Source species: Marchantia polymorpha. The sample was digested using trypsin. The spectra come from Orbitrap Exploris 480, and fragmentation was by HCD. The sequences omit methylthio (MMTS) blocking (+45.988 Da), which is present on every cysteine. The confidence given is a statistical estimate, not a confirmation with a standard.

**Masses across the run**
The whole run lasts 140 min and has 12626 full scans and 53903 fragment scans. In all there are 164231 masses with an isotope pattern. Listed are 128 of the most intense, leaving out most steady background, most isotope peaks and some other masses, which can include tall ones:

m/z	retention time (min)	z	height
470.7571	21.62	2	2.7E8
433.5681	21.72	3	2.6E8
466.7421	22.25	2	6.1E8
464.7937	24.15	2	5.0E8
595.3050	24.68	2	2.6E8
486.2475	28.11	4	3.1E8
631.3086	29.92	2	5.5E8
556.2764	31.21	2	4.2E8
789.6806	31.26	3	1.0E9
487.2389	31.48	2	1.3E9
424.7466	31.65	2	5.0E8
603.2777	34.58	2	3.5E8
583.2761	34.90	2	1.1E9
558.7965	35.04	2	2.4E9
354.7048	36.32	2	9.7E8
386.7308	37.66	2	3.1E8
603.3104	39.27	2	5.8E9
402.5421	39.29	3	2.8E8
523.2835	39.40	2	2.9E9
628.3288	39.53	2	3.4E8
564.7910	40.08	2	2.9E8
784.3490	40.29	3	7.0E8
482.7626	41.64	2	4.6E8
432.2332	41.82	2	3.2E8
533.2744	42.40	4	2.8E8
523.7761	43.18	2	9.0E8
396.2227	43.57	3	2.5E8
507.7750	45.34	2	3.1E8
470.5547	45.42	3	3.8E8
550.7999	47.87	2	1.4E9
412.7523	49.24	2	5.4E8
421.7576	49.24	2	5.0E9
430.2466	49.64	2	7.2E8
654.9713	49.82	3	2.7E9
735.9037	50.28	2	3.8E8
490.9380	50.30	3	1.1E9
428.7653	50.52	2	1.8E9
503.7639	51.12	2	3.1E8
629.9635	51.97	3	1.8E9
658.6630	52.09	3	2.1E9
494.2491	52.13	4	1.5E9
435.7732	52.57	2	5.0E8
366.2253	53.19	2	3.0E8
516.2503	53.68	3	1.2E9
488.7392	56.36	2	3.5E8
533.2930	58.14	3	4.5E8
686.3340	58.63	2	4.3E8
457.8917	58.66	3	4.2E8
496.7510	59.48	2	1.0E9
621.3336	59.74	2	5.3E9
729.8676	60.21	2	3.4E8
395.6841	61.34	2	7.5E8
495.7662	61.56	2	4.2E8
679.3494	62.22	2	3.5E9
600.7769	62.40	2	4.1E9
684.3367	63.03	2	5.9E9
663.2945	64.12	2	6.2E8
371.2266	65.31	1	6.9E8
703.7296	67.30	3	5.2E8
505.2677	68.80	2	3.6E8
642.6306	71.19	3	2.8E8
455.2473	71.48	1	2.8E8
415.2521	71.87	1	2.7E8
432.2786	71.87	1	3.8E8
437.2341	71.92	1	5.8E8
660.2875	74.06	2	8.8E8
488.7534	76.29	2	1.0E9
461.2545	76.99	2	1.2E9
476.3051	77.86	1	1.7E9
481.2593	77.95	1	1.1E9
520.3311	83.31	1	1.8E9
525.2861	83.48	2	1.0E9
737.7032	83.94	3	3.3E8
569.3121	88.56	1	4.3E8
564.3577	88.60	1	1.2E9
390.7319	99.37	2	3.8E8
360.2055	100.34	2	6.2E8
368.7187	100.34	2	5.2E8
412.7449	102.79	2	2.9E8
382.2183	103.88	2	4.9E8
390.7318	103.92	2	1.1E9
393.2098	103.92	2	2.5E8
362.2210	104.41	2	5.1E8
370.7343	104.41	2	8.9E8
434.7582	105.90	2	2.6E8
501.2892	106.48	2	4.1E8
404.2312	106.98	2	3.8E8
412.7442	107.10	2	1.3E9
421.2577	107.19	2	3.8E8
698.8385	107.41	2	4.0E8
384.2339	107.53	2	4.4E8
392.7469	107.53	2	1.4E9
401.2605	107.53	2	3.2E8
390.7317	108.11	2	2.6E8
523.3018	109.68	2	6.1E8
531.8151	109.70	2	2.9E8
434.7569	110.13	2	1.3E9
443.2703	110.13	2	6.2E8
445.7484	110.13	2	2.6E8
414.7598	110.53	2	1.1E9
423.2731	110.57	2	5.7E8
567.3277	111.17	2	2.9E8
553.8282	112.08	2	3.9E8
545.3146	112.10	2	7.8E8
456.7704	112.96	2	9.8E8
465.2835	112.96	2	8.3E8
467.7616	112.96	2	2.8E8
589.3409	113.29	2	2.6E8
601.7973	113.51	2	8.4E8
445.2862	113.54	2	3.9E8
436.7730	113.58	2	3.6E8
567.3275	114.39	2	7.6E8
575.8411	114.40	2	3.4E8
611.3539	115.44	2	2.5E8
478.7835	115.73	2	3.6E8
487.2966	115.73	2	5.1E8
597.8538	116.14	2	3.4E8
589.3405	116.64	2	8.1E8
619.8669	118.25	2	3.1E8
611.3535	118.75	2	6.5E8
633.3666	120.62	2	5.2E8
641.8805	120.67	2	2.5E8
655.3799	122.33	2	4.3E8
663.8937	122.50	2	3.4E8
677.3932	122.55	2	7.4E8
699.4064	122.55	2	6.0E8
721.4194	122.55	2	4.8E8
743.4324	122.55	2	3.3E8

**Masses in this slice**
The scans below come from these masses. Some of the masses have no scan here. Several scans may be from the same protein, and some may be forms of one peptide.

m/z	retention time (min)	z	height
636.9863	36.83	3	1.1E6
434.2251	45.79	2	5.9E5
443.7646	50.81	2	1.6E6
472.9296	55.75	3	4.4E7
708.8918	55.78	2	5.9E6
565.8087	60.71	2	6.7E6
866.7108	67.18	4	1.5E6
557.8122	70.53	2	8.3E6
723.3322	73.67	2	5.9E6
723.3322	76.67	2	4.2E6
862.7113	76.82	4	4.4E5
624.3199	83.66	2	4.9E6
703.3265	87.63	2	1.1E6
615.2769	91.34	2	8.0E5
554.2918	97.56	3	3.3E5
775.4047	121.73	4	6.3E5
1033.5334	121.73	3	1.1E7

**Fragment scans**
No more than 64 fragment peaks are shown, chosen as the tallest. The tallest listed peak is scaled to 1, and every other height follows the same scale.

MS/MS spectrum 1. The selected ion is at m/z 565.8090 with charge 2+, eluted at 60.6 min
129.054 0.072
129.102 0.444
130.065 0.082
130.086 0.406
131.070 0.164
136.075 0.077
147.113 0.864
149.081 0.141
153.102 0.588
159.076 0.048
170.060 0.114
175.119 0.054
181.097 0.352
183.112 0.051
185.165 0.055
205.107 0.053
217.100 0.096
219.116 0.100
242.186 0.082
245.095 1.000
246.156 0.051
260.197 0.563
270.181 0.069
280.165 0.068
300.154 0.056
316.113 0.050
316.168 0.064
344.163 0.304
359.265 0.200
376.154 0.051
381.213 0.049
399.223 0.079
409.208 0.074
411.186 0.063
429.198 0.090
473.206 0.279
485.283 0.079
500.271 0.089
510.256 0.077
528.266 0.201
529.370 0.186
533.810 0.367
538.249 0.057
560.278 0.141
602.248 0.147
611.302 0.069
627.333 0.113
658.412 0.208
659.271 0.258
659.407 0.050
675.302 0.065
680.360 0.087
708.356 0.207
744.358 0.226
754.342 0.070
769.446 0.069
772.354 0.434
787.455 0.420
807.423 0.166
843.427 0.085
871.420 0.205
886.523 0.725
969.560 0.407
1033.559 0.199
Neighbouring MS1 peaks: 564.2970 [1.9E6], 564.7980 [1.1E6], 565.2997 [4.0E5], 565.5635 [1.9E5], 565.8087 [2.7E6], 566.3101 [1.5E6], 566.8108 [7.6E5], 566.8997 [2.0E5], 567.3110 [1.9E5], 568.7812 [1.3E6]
Putative peptide: PM(ox)VEEGLVIK
Confidence in the match: near certain
From: Lipoyl-binding domain-containing protein (AXG93_2210s1080, A0A176VWN7)
Assigned peaks: y1-H2O at 129.102 | y1-NH3 at 130.086 | y1 at 147.113 | b2-CH4SO at 181.097 | a2 at 217.100 | y2-H2O at 242.186 | b2 at 245.095 | y2 at 260.197 | GLV internal at 270.181 | b3-CH4SO at 280.165 | EGL internal at 300.154 | EEG internal at 316.113 | a3 at 316.168 | b3 at 344.163 | y3 at 359.265 | M(ox)VE internal at 376.154 | EGLV internal at 399.223 | b4-CH4SO at 409.208 | EEGL internal at 429.198 | b4 at 473.206 | y5 at 529.370 | precursor-CH4SO++ at 533.810 | b5-CH4SO at 538.249 | b5 at 602.248 | y6 at 658.412 | b6 at 659.271 | b7-CH4SO at 708.356 | a7 at 744.358 | b7-H2O at 754.342 | y7-H2O at 769.446 | b7 at 772.354 | y7 at 787.455 | b8-CH4SO at 807.423 | a8 at 843.427 | b8 at 871.420 | y8 at 886.523 | y9-CH4SO at 969.560 | y9 at 1033.559

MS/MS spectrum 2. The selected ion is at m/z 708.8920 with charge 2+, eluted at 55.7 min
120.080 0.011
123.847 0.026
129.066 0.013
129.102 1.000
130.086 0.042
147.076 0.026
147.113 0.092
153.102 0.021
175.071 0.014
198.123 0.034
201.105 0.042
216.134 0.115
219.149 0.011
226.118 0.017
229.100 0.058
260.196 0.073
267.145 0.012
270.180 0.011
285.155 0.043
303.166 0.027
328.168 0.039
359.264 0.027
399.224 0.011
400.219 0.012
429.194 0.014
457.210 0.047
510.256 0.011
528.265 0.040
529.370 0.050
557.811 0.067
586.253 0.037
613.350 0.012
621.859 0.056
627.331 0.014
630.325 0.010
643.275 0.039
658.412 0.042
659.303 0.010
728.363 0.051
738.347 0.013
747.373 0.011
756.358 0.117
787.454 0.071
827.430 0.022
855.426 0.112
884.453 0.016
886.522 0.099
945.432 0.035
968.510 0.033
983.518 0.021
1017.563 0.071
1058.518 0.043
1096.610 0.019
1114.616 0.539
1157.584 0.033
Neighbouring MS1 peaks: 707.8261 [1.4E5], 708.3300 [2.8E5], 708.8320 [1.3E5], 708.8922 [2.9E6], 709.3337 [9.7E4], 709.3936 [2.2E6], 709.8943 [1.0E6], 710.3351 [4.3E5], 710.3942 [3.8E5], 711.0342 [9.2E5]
Against scan 1, this peptide measures about 286.17 Da heavier. Shared peaks include that scan's y1, y2, y3, y5, y6, y7 and y8. Moved by the same mass: scan 1's b3 to 630.325 (b6 here), b6 to 945.432 (b9 here), b7 to 1058.518 (b10 here), b8 to 1157.584 (b11 here).
Putative peptide: SSKPMVEEGLVIK
Confidence in the match: near certain
From: Lipoyl-binding domain-containing protein (AXG93_2210s1080, A0A176VWN7)
Assigned peaks: y1-H2O at 129.102 | y1-NH3 at 130.086 | a2 at 147.076 | y1 at 147.113 | b2 at 175.071 | SK-H2O internal at 198.123 | PM-CO internal at 201.105 | SK internal at 216.134 | PM internal at 229.100 | y2 at 260.196 | GLV internal at 270.180 | b3-H2O at 285.155 | b3 at 303.166 | PMV internal at 328.168 | y3 at 359.264 | EGLV internal at 399.224 | b4 at 400.219 | EEGL internal at 429.194 | PMVE internal at 457.210 | y5 at 529.370 | y10++ at 557.811 | PMVEE internal at 586.253 | y11-NH3++ at 613.350 | y11++ at 621.859 | b12-NH3++ at 627.331 | b6 at 630.325 | PMVEEG internal at 643.275 | y6 at 658.412 | y7 at 787.454 | y8 at 886.522 | b9 at 945.432 | y9 at 1017.563 | b10 at 1058.518 | y10-H2O at 1096.610 | y10 at 1114.616 | b11 at 1157.584

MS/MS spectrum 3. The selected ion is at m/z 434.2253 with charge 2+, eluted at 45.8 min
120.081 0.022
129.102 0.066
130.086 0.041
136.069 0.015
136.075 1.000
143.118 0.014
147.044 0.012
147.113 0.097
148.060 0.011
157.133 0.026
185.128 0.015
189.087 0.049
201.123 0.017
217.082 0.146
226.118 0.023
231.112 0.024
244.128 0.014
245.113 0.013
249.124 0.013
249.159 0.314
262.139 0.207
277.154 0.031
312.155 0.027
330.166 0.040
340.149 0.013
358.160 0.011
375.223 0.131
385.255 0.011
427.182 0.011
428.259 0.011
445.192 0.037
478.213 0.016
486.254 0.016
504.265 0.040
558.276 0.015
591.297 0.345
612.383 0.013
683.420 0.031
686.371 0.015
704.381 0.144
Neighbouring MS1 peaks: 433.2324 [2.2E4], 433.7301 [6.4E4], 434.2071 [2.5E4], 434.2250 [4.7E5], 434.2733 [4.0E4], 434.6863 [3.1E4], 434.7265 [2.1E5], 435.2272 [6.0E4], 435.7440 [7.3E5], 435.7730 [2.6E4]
Putative peptide: YLSELDK
Confidence in the match: near certain
From: DUF639 domain-containing protein (Mp_5g20450, A0AAF6BKE5)
Assigned peaks: y1-H2O at 129.102 | y1-NH3 at 130.086 | immonium Y at 136.075 | y1 at 147.113 | SE-CO internal at 189.087 | LS internal at 201.123 | SE internal at 217.082 | y2-H2O at 244.128 | y2-NH3 at 245.113 | a2 at 249.159 | y2 at 262.139 | b2 at 277.154 | LSE-H2O internal at 312.155 | LSE internal at 330.166 | ELD-H2O internal at 340.149 | ELD internal at 358.160 | y3 at 375.223 | SELD internal at 445.192 | y4-H2O at 486.254 | y4 at 504.265 | y5 at 591.297 | y6-H2O at 686.371 | y6 at 704.381

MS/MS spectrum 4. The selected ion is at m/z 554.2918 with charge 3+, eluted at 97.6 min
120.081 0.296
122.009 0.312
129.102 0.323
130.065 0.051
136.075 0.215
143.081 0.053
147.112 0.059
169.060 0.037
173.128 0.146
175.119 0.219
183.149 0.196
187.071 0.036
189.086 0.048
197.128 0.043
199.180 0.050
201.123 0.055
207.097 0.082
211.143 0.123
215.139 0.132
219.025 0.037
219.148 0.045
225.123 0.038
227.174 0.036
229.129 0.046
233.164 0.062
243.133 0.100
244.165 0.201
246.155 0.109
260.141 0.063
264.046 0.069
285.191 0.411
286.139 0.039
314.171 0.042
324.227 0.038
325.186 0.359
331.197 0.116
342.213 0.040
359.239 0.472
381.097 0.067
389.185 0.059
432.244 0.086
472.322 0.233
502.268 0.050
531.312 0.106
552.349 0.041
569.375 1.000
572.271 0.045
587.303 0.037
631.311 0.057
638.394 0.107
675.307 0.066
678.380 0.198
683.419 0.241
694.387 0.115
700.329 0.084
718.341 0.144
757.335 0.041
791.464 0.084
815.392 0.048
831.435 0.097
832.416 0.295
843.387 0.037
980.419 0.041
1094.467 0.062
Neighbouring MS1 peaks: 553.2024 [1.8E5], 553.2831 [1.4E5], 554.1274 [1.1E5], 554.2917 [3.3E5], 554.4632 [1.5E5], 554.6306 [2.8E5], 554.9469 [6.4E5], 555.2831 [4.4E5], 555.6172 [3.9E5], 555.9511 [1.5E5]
Putative peptide: LEAAADEGLLFVTSPK
Confidence in the match: very likely
From: Lipoyl-binding domain-containing protein (AXG93_2210s1080, A0A176VWN7)
Assigned peaks: immonium F at 120.081 | y1-H2O at 129.102 | y1 at 147.112 | a2 at 215.139 | b2-H2O at 225.123 | b2 at 243.133 | y2 at 244.165 | b3 at 314.171 | y3 at 331.197 | y4 at 432.244 | y5 at 531.312 | y6 at 678.380 | b8 at 757.335 | y7 at 791.464

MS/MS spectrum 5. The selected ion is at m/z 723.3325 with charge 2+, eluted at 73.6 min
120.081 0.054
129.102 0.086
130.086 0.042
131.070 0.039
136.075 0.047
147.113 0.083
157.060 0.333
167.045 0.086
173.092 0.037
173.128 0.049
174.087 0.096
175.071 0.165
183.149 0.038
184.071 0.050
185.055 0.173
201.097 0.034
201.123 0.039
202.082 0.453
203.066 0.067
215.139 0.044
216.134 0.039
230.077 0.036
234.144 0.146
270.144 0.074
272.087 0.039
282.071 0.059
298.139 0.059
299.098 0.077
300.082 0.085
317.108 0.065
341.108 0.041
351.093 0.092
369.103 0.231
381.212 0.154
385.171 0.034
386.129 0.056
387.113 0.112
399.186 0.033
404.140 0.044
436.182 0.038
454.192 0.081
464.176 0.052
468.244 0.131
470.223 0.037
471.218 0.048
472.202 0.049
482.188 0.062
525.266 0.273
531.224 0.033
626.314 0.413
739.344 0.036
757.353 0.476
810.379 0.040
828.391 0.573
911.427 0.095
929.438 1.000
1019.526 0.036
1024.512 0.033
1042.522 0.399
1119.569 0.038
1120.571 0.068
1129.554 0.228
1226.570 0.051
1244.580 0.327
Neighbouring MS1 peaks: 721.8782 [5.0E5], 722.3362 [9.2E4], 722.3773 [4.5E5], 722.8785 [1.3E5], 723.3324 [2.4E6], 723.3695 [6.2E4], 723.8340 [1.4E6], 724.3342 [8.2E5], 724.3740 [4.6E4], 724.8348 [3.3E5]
Putative peptide: SNN(deam)SITAMTGSFSK
Confidence in the match: near certain
From: Lipoyl-binding domain-containing protein (AXG93_2210s1080, A0A176VWN7)
Assigned peaks: immonium F at 120.081 | y1-H2O at 129.102 | y1-NH3 at 130.086 | y1 at 147.113 | TA internal at 173.092 | SI-CO internal at 173.128 | a2 at 174.087 | N(deam)S-CO internal at 175.071 | b2-H2O at 184.071 | b2-NH3 at 185.055 | SI internal at 201.123 | b2 at 202.082 | N(deam)S internal at 203.066 | IT internal at 215.139 | y2-H2O at 216.134 | NN(deam) internal at 230.077 | y2 at 234.144 | b3-H2O at 299.098 | b3-NH3 at 300.082 | b3 at 317.108 | y3 at 381.212 | b4-H2O at 386.129 | b4-NH3 at 387.113 | b4 at 404.140 | y4 at 468.244 | y5 at 525.266 | y6 at 626.314 | y7-H2O at 739.344 | y7 at 757.353 | y8-H2O at 810.379 | y8 at 828.391 | y9-H2O at 911.427 | y9 at 929.438 | y10-H2O at 1024.512 | y10 at 1042.522 | y11 at 1129.554 | y12-H2O at 1226.570 | y12 at 1244.580

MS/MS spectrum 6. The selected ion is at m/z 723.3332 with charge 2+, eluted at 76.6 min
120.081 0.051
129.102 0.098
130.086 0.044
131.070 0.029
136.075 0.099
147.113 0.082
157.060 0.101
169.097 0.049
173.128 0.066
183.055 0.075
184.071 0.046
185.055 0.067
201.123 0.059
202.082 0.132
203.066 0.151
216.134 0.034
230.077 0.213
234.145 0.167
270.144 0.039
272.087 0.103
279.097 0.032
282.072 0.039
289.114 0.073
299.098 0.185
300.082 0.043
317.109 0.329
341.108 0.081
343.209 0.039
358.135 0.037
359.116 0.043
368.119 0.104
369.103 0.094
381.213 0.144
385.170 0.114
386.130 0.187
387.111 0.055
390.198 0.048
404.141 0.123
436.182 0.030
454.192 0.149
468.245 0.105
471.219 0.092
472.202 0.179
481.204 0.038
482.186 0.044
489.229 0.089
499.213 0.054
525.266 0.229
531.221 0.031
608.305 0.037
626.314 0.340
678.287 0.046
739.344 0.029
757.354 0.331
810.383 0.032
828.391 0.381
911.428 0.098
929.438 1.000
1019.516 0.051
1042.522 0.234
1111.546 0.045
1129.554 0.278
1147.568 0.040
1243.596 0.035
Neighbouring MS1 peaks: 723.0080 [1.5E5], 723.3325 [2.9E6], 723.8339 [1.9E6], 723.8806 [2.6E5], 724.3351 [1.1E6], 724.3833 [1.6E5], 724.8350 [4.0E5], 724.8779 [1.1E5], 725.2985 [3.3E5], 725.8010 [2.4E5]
The same precursor as scan 5, but 3 min later. A modification may sit on another residue here, which would move the fragments between the two sites. Shared peaks include that scan's y4, y5, y6, y7, y8, y9, y10 and y11.
Putative peptide: SN(deam)NSITAMTGSFSK
Confidence in the match: very likely
Close rivals: SNN(deam)SITAMTGSFSK, long shot
These differ only in where the modification sits.
From: Lipoyl-binding domain-containing protein (AXG93_2210s1080, A0A176VWN7)
Assigned peaks, assuming the first: immonium F at 120.081 | y1-H2O at 129.102 | y1-NH3 at 130.086 | y1 at 147.113 | SI-CO internal at 173.128 | NS-H2O internal at 184.071 | b2-H2O at 185.055 | SI internal at 201.123 | NS internal at 202.082 | b2 at 203.066 | y2-H2O at 216.134 | N(deam)N internal at 230.077 | y2 at 234.145 | a3 at 289.114 | b3-H2O at 299.098 | b3-NH3 at 300.082 | b3 at 317.109 | y3 at 381.213 | b4-H2O at 386.130 | b4-NH3 at 387.111 | b4 at 404.141 | y4 at 468.245 | b5-H2O at 499.213 | y5 at 525.266 | y6-H2O at 608.305 | y6 at 626.314 | y7-H2O at 739.344 | y7 at 757.354 | y8-H2O at 810.383 | y8 at 828.391 | y9-H2O at 911.428 | y9 at 929.438 | y10 at 1042.522 | y11-H2O at 1111.546 | y11 at 1129.554 | y12 at 1243.596

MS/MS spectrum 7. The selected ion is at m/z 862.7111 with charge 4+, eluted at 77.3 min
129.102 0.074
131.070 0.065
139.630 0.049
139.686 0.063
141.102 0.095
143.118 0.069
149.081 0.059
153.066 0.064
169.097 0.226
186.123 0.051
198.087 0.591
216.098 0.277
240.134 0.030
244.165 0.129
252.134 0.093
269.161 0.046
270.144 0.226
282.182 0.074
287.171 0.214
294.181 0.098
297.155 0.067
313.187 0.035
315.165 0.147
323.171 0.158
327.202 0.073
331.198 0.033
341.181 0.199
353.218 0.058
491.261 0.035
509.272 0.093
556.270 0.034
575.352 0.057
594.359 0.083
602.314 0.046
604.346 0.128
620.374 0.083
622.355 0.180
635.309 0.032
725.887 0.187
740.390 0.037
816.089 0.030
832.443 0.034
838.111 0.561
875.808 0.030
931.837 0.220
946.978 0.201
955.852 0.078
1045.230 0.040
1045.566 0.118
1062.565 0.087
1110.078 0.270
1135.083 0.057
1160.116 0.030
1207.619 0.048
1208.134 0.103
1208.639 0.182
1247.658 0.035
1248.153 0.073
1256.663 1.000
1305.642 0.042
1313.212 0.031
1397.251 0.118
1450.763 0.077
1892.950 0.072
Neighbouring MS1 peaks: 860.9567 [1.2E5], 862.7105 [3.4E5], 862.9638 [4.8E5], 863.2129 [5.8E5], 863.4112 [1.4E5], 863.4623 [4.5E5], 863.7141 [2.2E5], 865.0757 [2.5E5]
Putative peptide: GSAVPATAPALPPVPTKPMVDSRPPAPTAAPSSSPK
Confidence in the match: very likely
From: Lipoyl-binding domain-containing protein (AXG93_2210s1080, A0A176VWN7)
Assigned peaks: y1-H2O at 129.102 | PA-CO internal at 141.102 | PA internal at 169.097 | b3-H2O at 198.087 | b3 at 216.098 | APA internal at 240.134 | y2 at 244.165 | PAT-H2O internal at 252.134 | PAT internal at 270.144 | PAL internal at 282.182 | a4 at 287.171 | PPV internal at 294.181 | b4-H2O at 297.155 | y3-H2O at 313.187 | b4 at 315.165 | PTK internal at 327.202 | y3 at 331.198 | PATA internal at 341.181 | APAL internal at 353.218 | PATAPA internal at 509.272 | PALPPV internal at 575.352 | y6 at 602.314 | PPVPTK internal at 620.374 | y15++ at 725.887 | y22+++ at 740.390 | y25+++ at 838.111 | y26+++ at 875.808 | y28+++ at 931.837 | y19++ at 946.978 | y32+++ at 1045.230 | y32+++ 13C at 1045.566 | y22++ at 1110.078 | y24++ at 1208.134 | y24++ 13C at 1208.639 | y25-H2O++ at 1247.658 | y25-NH3++ at 1248.153 | y25++ at 1256.663 | y26++ at 1313.212 | y28++ at 1397.251 | y15 at 1450.763 | y19 at 1892.950

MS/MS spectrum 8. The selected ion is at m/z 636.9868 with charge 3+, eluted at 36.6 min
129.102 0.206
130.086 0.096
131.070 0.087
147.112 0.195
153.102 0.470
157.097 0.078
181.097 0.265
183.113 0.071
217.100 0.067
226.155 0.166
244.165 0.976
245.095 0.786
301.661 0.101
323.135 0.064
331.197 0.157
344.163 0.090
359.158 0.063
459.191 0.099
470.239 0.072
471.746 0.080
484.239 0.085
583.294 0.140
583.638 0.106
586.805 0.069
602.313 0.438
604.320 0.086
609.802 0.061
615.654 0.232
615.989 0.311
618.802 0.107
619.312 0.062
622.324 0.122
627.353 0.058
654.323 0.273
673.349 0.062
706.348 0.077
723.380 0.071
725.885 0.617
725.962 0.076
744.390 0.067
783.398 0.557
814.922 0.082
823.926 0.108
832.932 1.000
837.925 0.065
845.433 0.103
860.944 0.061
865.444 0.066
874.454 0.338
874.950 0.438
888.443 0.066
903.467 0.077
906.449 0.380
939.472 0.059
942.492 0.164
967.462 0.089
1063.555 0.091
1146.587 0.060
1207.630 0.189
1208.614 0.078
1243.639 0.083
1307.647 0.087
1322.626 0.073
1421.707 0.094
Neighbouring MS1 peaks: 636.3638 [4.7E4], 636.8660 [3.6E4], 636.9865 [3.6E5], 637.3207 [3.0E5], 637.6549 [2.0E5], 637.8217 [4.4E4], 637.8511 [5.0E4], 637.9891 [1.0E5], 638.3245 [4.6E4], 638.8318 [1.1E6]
Against scan 7, the neutral mass is about 1538.88 Da lighter. Shared peaks include that scan's y2, y3, y6 and y15++.
Putative peptide: PM(ox)VDSRPPAPTAAPSSSPK
Confidence in the match: near certain
From: Lipoyl-binding domain-containing protein (AXG93_2210s1080, A0A176VWN7)
Assigned peaks: y1-H2O at 129.102 | y1-NH3 at 130.086 | y1 at 147.112 | y3-H2O++ at 157.097 | b2-CH4SO at 181.097 | a2 at 217.100 | y2-H2O at 226.155 | y2 at 244.165 | b2 at 245.095 | y6++ at 301.661 | y3 at 331.197 | b3 at 344.163 | PSSS internal at 359.158 | b4 at 459.191 | y10++ at 471.746 | b9++ at 484.239 | y6 at 602.313 | y13++ at 604.320 | b12-H2O++ at 609.802 | precursor-CH4SO+++ at 615.654 | precursor-CH4SO+++ 13C at 615.989 | b12++ at 618.802 | b13++ at 654.323 | y7 at 673.349 | y15++ at 725.885 | y8 at 744.390 | y16++ at 783.398 | y17-H2O++ at 823.926 | y17++ at 832.932 | y9 at 845.433 | y18-CH4SO++ at 874.454 | y18-CH4SO++ 13C at 874.950 | b9-CH4SO at 903.467 | y18++ at 906.449 | a9 at 939.472 | y10 at 942.492 | b9 at 967.462 | y13 at 1207.630 | b13-CH4SO at 1243.639 | b13 at 1307.647

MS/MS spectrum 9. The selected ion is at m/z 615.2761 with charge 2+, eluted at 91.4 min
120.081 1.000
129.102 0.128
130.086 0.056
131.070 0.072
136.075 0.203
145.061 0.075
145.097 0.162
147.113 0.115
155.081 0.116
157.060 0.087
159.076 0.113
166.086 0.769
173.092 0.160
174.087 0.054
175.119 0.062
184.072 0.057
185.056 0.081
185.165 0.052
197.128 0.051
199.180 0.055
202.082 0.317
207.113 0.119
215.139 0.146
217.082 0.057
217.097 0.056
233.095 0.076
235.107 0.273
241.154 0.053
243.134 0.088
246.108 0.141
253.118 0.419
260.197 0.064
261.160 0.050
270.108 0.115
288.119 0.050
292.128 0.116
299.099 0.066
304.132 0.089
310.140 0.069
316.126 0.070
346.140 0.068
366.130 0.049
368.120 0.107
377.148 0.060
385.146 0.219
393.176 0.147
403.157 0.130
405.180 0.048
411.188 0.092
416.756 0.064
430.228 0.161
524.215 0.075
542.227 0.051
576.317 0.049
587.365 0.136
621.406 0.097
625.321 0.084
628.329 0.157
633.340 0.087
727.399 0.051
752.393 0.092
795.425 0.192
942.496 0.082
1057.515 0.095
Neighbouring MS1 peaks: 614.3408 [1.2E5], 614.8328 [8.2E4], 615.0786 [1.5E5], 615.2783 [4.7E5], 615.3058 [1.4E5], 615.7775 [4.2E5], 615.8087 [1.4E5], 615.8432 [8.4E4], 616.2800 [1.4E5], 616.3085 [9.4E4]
Putative peptide: SNNSITAMTGSF
Confidence in the match: near certain
From: Lipoyl-binding domain-containing protein (AXG93_2210s1080, A0A176VWN7)
Assigned peaks: immonium F at 120.081 | GS internal at 145.061 | TA-CO internal at 145.097 | TA-H2O internal at 155.081 | TG internal at 159.076 | y1 at 166.086 | TA internal at 173.092 | a2 at 174.087 | b2-H2O at 184.072 | b2-NH3 at 185.056 | IT-H2O internal at 197.128 | b2 at 202.082 | IT internal at 215.139 | MT internal at 233.095 | y2-H2O at 235.107 | TGS internal at 246.108 | y2 at 253.118 | y3-H2O at 292.128 | b3-NH3 at 299.099 | TAM internal at 304.132 | y3 at 310.140 | b3 at 316.126 | MTGS internal at 377.148 | b4-H2O at 385.146 | y4-H2O at 393.176 | b4 at 403.157 | TAMT internal at 405.180 | y4 at 411.188 | y5-H2O at 524.215 | y5 at 542.227

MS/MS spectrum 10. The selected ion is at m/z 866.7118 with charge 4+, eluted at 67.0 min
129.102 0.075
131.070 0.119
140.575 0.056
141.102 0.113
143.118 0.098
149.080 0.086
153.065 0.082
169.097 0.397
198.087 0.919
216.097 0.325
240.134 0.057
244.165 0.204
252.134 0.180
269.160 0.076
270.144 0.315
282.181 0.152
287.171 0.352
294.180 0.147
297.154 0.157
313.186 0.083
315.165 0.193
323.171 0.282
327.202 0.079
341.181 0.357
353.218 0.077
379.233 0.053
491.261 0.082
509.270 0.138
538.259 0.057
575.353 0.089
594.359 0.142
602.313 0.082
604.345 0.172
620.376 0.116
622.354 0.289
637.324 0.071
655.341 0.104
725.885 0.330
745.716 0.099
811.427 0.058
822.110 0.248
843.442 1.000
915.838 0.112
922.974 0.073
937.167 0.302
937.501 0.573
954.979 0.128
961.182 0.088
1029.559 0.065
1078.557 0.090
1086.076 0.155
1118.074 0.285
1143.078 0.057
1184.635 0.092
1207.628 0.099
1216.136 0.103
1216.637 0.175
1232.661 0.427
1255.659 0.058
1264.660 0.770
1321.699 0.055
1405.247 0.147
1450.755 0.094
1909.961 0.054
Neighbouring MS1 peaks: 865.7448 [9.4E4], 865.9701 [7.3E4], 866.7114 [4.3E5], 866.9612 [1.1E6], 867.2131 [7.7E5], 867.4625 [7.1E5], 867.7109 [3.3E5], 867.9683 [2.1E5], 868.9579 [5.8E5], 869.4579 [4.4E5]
Against scan 7, the neutral mass is about 16.00 Da heavier. Shared peaks include scan 7's b3, b4, y2, y6, y15 and y15++. Shifted by that mass, divided by the ion's charge: scan 7's y19++ to 954.979, y22++ to 1118.074, y22+++ to 745.716, y24++ to 1216.136, y25++ to 1264.660.
Putative peptide: GSAVPATAPALPPVPTKPM(ox)VDSRPPAPTAAPSSSPK
Confidence in the match: very likely
From: Lipoyl-binding domain-containing protein (AXG93_2210s1080, A0A176VWN7)
Assigned peaks: y1-H2O at 129.102 | PA-CO internal at 141.102 | PA internal at 169.097 | b3-H2O at 198.087 | b3 at 216.097 | APA internal at 240.134 | y2 at 244.165 | PAT-H2O internal at 252.134 | PAT internal at 270.144 | PAL internal at 282.181 | a4 at 287.171 | PPV internal at 294.180 | b4-H2O at 297.154 | y3-H2O at 313.186 | b4 at 315.165 | PTK internal at 327.202 | PATA internal at 341.181 | APAL internal at 353.218 | PALP internal at 379.233 | PATAPA internal at 509.270 | PALPPV internal at 575.353 | y6 at 602.313 | PPVPTK internal at 620.376 | b8-H2O at 637.324 | b8 at 655.341 | y15++ at 725.885 | y22+++ at 745.716 | y25+++ at 843.442 | y19-CH4SO++ at 922.974 | y28+++ at 937.167 | y28+++ 13C at 937.501 | y19++ at 954.979 | y22-CH4SO++ at 1086.076 | y22++ at 1118.074 | y13 at 1207.628 | y24++ at 1216.136 | y24++ 13C at 1216.637 | y25-CH4SO++ at 1232.661 | y25-H2O++ at 1255.659 | y25++ at 1264.660 | y28++ at 1405.247 | y15 at 1450.755

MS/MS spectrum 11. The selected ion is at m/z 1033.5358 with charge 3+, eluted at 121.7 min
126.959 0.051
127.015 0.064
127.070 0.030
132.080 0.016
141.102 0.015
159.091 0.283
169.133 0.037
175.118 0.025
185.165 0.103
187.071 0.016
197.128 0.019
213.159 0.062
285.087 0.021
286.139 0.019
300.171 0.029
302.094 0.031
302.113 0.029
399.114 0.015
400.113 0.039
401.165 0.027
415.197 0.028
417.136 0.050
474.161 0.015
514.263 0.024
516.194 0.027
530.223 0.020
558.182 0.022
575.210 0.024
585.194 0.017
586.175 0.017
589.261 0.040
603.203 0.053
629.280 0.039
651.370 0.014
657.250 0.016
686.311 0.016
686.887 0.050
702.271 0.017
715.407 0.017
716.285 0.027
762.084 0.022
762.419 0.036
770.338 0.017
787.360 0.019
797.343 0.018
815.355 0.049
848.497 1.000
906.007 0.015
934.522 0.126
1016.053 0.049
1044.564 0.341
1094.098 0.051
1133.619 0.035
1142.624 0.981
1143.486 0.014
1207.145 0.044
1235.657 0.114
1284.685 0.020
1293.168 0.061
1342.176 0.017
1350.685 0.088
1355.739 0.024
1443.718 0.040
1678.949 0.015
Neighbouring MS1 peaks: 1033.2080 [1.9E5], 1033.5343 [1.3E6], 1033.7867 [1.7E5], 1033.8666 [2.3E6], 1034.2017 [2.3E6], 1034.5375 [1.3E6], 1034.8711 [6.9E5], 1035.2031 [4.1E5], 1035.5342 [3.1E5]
Putative peptide: VLWDDGEPVGYGDPLIAVRPSFPGIVSSR
Confidence in the match: near certain
From: Lipoyl-binding domain-containing protein (AXG93_2210s1080, A0A176VWN7)
Assigned peaks: immonium W at 159.091 | PV-CO internal at 169.133 | y1 at 175.118 | a2 at 185.165 | GE internal at 187.071 | PV internal at 197.128 | b2 at 213.159 | LW internal at 300.171 | WD internal at 302.113 | LWD internal at 415.197 | WDD internal at 417.136 | WDDG internal at 474.161 | b4 at 514.263 | LWDD internal at 530.223 | PVGYGD internal at 589.261 | y12++ at 651.370 | b6 at 686.311 | y13++ at 686.887 | y7 at 715.407 | a7 at 787.360 | b7-H2O at 797.343 | b7 at 815.355 | y16++ at 848.497 | y17++ at 906.007 | y18++ at 934.522 | y19++ at 1016.053 | y20++ at 1044.564 | y21++ at 1094.098 | y22-H2O++ at 1133.619 | y22++ at 1142.624 | y23++ at 1207.145 | y24++ at 1235.657 | y25++ at 1293.168 | y26-NH3++ at 1342.176 | y26++ at 1350.685 | y13-NH3 at 1355.739 | y27++ at 1443.718 | y16-NH3 at 1678.949

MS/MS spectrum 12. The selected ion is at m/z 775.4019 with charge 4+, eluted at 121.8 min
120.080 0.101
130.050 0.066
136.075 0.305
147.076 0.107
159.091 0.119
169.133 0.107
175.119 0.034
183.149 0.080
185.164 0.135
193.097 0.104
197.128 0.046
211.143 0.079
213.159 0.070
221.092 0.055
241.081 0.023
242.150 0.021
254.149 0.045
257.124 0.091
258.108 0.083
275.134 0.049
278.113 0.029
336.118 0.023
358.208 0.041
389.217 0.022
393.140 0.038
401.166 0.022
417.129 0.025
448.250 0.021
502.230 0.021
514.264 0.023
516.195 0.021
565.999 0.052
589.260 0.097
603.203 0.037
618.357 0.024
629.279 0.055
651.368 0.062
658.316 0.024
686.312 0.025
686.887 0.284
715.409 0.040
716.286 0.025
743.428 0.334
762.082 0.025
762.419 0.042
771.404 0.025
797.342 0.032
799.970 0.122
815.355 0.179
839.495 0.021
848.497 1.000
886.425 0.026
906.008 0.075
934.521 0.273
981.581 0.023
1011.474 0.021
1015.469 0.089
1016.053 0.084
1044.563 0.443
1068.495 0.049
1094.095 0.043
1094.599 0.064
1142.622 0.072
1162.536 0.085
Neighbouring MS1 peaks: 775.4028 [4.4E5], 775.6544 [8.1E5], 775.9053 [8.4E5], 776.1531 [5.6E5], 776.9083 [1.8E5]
Same neutral mass as scan 11, in a different charge state and at about the same time. Recurring here: that scan's y13++, y16++, y17++, y18++, y19++, y20++, y21++ and y22++.
Putative peptide: VLWDDGEPVGYGDPLIAVRPSFPGIVSSR
Confidence in the match: near certain
From: Lipoyl-binding domain-containing protein (AXG93_2210s1080, A0A176VWN7)
Assigned peaks: immonium F at 120.080 | immonium Y at 136.075 | immonium W at 159.091 | PV-CO internal at 169.133 | y1 at 175.119 | PL-CO internal at 183.149 | a2 at 185.164 | GY-CO internal at 193.097 | PV internal at 197.128 | PL internal at 211.143 | b2 at 213.159 | GY internal at 221.092 | PVG internal at 254.149 | GYG internal at 278.113 | YGD internal at 336.118 | y7++ at 358.208 | GYGD internal at 393.140 | y4 at 448.250 | b4 at 514.264 | y16+++ at 565.999 | PVGYGD internal at 589.260 | y6 at 618.357 | y12++ at 651.368 | a6 at 658.316 | b6 at 686.312 | y13++ at 686.887 | y7 at 715.409 | y14++ at 743.428 | y22+++ at 762.082 | y22+++ 13C at 762.419 | b7-H2O at 797.342 | y15++ at 799.970 | b7 at 815.355 | y16-H2O++ at 839.495 | y16++ at 848.497 | y17++ at 906.008 | y18++ at 934.521 | b9 at 1011.474 | y19++ at 1016.053 | y20++ at 1044.563 | b10 at 1068.495 | y21++ at 1094.095 | y21++ 13C at 1094.599 | y22++ at 1142.622

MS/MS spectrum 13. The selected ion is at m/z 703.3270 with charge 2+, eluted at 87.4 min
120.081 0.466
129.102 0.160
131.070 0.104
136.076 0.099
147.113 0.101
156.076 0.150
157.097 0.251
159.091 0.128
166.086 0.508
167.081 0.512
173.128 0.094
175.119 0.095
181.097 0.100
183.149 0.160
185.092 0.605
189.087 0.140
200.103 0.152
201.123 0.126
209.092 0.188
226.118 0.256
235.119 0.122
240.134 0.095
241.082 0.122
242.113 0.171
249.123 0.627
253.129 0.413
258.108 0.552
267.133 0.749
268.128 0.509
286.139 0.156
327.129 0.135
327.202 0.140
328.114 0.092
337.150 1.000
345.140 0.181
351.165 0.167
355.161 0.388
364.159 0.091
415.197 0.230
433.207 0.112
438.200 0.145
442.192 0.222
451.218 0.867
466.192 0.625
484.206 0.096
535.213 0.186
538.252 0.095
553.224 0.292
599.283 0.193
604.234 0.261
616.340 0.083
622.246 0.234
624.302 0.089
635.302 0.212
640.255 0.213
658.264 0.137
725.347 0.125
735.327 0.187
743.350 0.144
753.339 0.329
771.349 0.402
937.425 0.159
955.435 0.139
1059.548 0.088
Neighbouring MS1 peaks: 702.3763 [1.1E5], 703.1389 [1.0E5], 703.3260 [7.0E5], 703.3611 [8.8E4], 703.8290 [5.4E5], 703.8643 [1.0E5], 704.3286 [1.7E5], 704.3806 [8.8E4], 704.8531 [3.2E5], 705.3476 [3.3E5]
Putative peptide: EPQESSLPSPSTF
Confidence in the match: near certain
From: Lipoyl-binding domain-containing protein (AXG93_2210s1080, A0A176VWN7)
Assigned peaks: immonium F at 120.081 | PS-CO internal at 157.097 | y1 at 166.086 | PS-H2O internal at 167.081 | SL-CO internal at 173.128 | PS internal at 185.092 | ST internal at 189.087 | SL internal at 201.123 | b2-H2O at 209.092 | PQ internal at 226.118 | y2-H2O at 249.123 | QE internal at 258.108 | y2 at 267.133 | PST-H2O internal at 268.128 | PST internal at 286.139 | QES-H2O internal at 327.129 | b3-H2O at 337.150 | QES internal at 345.140 | b3 at 355.161 | y4-H2O at 433.207 | PQES internal at 442.192 | y4 at 451.218 | b4-H2O at 466.192 | b4 at 484.206 | y5 at 538.252 | b5-H2O at 553.224 | y6 at 635.302 | b6-H2O at 640.255 | b6 at 658.264 | b7-H2O at 753.339 | b7 at 771.349 | b9-H2O at 937.425 | b9 at 955.435

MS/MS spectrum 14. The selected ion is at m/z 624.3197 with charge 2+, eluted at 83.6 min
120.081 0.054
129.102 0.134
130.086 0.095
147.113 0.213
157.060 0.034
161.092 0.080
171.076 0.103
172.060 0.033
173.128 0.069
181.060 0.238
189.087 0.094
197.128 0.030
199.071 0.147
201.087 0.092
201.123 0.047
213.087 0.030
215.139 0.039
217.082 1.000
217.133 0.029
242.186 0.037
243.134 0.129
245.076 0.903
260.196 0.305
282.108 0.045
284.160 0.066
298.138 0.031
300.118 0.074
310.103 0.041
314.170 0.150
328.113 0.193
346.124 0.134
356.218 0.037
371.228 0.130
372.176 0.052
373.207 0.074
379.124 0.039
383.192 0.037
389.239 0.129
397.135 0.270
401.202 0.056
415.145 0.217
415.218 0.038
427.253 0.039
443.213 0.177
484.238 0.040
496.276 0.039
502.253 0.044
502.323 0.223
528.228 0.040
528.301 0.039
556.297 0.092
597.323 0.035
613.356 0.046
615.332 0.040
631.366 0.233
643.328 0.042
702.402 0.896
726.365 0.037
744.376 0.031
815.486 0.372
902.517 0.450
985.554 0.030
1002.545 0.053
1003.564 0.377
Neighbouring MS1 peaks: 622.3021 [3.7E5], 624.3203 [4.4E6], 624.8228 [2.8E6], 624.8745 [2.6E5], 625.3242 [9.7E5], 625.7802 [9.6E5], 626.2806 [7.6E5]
Putative peptide: DETSIAELELK
Confidence in the match: near certain
From: Lipoyl-binding domain-containing protein (AXG93_2210s1080, A0A176VWN7)
Assigned peaks: y1-H2O at 129.102 | y1-NH3 at 130.086 | y1 at 147.113 | TS-CO internal at 161.092 | TS-H2O internal at 171.076 | SI-CO internal at 173.128 | TS internal at 189.087 | AE internal at 201.087 | SI internal at 201.123 | EL-CO internal at 215.139 | a2 at 217.082 | y2-H2O at 242.186 | EL internal at 243.134 | b2 at 245.076 | y2 at 260.196 | IAE internal at 314.170 | b3-H2O at 328.113 | b3 at 346.124 | LEL internal at 356.218 | y3-H2O at 371.228 | ELE internal at 372.176 | TSIA internal at 373.207 | y3 at 389.239 | SIAE internal at 401.202 | b4-H2O at 415.145 | IAEL internal at 427.253 | AELE internal at 443.213 | y4 at 502.323 | b5-H2O at 528.228 | y5-H2O at 613.356 | y5 at 631.366 | y6 at 702.402 | y7 at 815.486 | y8 at 902.517 | y9-H2O at 985.554 | y9 at 1003.564

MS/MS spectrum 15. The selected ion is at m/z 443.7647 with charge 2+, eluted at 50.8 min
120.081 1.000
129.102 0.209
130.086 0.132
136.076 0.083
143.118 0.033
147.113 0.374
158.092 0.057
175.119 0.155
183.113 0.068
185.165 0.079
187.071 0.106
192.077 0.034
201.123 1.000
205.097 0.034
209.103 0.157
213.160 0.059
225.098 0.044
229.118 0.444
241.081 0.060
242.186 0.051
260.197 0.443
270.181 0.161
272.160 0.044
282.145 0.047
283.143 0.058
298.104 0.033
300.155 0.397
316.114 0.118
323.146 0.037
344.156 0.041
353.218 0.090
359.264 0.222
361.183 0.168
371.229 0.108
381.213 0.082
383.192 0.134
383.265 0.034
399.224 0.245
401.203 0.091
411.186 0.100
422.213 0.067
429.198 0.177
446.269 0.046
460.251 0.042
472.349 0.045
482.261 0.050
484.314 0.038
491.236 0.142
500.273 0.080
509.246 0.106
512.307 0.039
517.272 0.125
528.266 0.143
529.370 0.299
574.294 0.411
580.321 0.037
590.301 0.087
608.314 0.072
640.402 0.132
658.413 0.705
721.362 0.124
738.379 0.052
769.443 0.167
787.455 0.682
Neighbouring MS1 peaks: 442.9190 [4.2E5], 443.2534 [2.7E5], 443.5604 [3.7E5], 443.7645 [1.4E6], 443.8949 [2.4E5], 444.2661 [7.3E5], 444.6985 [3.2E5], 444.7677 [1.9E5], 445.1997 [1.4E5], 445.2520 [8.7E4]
Relative to scan 2, the neutral mass is about 530.25 Da lighter. Recurring here: scan 2's y1, y2, y3, y5, y6 and y7. Shifted by that mass: that scan's b10 to 528.266 (b5 here).
Putative peptide: VEEGLVIK
Confidence in the match: near certain
From: Lipoyl-binding domain-containing protein (AXG93_2210s1080, A0A176VWN7)
Assigned peaks: y1-H2O at 129.102 | y1-NH3 at 130.086 | y1 at 147.113 | LV-CO internal at 185.165 | EG internal at 187.071 | a2 at 201.123 | LV internal at 213.160 | b2 at 229.118 | y2-H2O at 242.186 | y2 at 260.197 | GLV internal at 270.181 | EGL-H2O internal at 282.145 | EEG-H2O internal at 298.104 | EGL internal at 300.155 | EEG internal at 316.114 | y3 at 359.264 | GLVI internal at 383.265 | EGLV internal at 399.224 | EEGL internal at 429.198 | y4 at 472.349 | a5 at 500.273 | b5 at 528.266 | y5 at 529.370 | y6-H2O at 640.402 | y6 at 658.413 | y7-H2O at 769.443 | y7 at 787.455

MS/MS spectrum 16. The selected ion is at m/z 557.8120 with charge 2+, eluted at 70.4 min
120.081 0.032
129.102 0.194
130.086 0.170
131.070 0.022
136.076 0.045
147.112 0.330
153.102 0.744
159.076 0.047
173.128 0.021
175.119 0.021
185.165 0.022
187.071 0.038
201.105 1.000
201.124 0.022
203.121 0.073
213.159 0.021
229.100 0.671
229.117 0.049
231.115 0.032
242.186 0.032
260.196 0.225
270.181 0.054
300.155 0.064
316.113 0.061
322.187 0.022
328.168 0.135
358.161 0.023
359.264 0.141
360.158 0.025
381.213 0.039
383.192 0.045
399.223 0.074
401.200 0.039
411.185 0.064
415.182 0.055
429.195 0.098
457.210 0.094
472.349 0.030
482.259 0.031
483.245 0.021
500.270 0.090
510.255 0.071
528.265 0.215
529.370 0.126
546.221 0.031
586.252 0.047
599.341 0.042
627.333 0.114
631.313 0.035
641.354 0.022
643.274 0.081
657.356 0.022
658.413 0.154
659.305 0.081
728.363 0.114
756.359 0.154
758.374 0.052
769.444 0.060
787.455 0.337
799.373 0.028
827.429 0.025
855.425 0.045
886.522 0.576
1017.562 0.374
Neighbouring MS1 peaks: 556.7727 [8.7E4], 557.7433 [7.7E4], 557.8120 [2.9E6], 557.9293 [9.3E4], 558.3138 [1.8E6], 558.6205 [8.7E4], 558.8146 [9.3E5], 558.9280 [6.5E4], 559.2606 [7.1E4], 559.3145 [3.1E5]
Relative to scan 1, the neutral mass is about 15.99 Da lighter. Shared peaks include that scan's y1, y2, y3, y5, y6, y7 and y8. Moved by the same mass: scan 1's b2 to 229.100, b3 to 328.168, b4 to 457.210, b5 to 586.252, b6 to 643.274.
Putative peptide: PMVEEGLVIK
Confidence in the match: near certain
From: Lipoyl-binding domain-containing protein (AXG93_2210s1080, A0A176VWN7)
Assigned peaks: y1-H2O at 129.102 | y1-NH3 at 130.086 | y1 at 147.112 | EG-CO internal at 159.076 | LV-CO internal at 185.165 | EG internal at 187.071 | a2 at 201.105 | VE-CO internal at 201.124 | MV-CO internal at 203.121 | LV internal at 213.159 | b2 at 229.100 | VE internal at 229.117 | MV internal at 231.115 | y2-H2O at 242.186 | y2 at 260.196 | GLV internal at 270.181 | EGL internal at 300.155 | EEG internal at 316.113 | b3 at 328.168 | VEE internal at 358.161 | y3 at 359.264 | MVE internal at 360.158 | EGLV internal at 399.223 | VEEG internal at 415.182 | EEGL internal at 429.195 | b4 at 457.210 | y4 at 472.349 | y5 at 529.370 | b5 at 586.252 | b6 at 643.274 | y6 at 658.413 | a7 at 728.363 | b7 at 756.359 | y7-H2O at 769.444 | y7 at 787.455 | a8 at 827.429 | b8 at 855.425 | y8 at 886.522 | y9 at 1017.562

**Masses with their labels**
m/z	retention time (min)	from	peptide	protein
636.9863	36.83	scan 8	PM(ox)VDSRPPAPTAAPSSSPK	Lipoyl-binding domain-containing protein (A0A176VWN7)
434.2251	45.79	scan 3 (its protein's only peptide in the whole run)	YLSELDK	DUF639 domain-containing protein (A0AAF6BKE5) (rests on one peptide)
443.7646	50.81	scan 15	VEEGLVIK	Lipoyl-binding domain-containing protein (A0A176VWN7)
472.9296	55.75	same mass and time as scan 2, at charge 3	SSKPMVEEGLVIK	Lipoyl-binding domain-containing protein (A0A176VWN7)
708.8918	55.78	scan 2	SSKPMVEEGLVIK	Lipoyl-binding domain-containing protein (A0A176VWN7)
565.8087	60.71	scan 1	PM(ox)VEEGLVIK	Lipoyl-binding domain-containing protein (A0A176VWN7)
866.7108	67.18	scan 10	GSAVPATAPALPPVPTKPM(ox)VDSRPPAPTAAPSSSPK	Lipoyl-binding domain-containing protein (A0A176VWN7)
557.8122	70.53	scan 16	PMVEEGLVIK	Lipoyl-binding domain-containing protein (A0A176VWN7)
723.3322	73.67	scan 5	SNN(deam)SITAMTGSFSK	Lipoyl-binding domain-containing protein (A0A176VWN7)
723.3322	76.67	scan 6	SN(deam)NSITAMTGSFSK (site uncertain)	Lipoyl-binding domain-containing protein (A0A176VWN7)
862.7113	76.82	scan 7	GSAVPATAPALPPVPTKPMVDSRPPAPTAAPSSSPK	Lipoyl-binding domain-containing protein (A0A176VWN7)
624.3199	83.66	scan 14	DETSIAELELK	Lipoyl-binding domain-containing protein (A0A176VWN7)
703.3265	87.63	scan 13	EPQESSLPSPSTF	Lipoyl-binding domain-containing protein (A0A176VWN7)
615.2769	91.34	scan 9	SNNSITAMTGSF	Lipoyl-binding domain-containing protein (A0A176VWN7)
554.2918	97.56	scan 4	LEAAADEGLLFVTSPK	Lipoyl-binding domain-containing protein (A0A176VWN7)
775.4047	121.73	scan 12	VLWDDGEPVGYGDPLIAVRPSFPGIVSSR	Lipoyl-binding domain-containing protein (A0A176VWN7)
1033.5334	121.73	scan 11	VLWDDGEPVGYGDPLIAVRPSFPGIVSSR	Lipoyl-binding domain-containing protein (A0A176VWN7)

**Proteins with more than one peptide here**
- Scans 1, 2, 4, 5, 6, 7, 8, 9, 10, 11, 12, 13, 14, 15 and 16: 11 peptides of Lipoyl-binding domain-containing protein (AXG93_2210s1080, A0A176VWN7). These scans cover residues 83-95, 106-116, 133-182, 190-205, 219-231 and 259-287 of its 292 residues.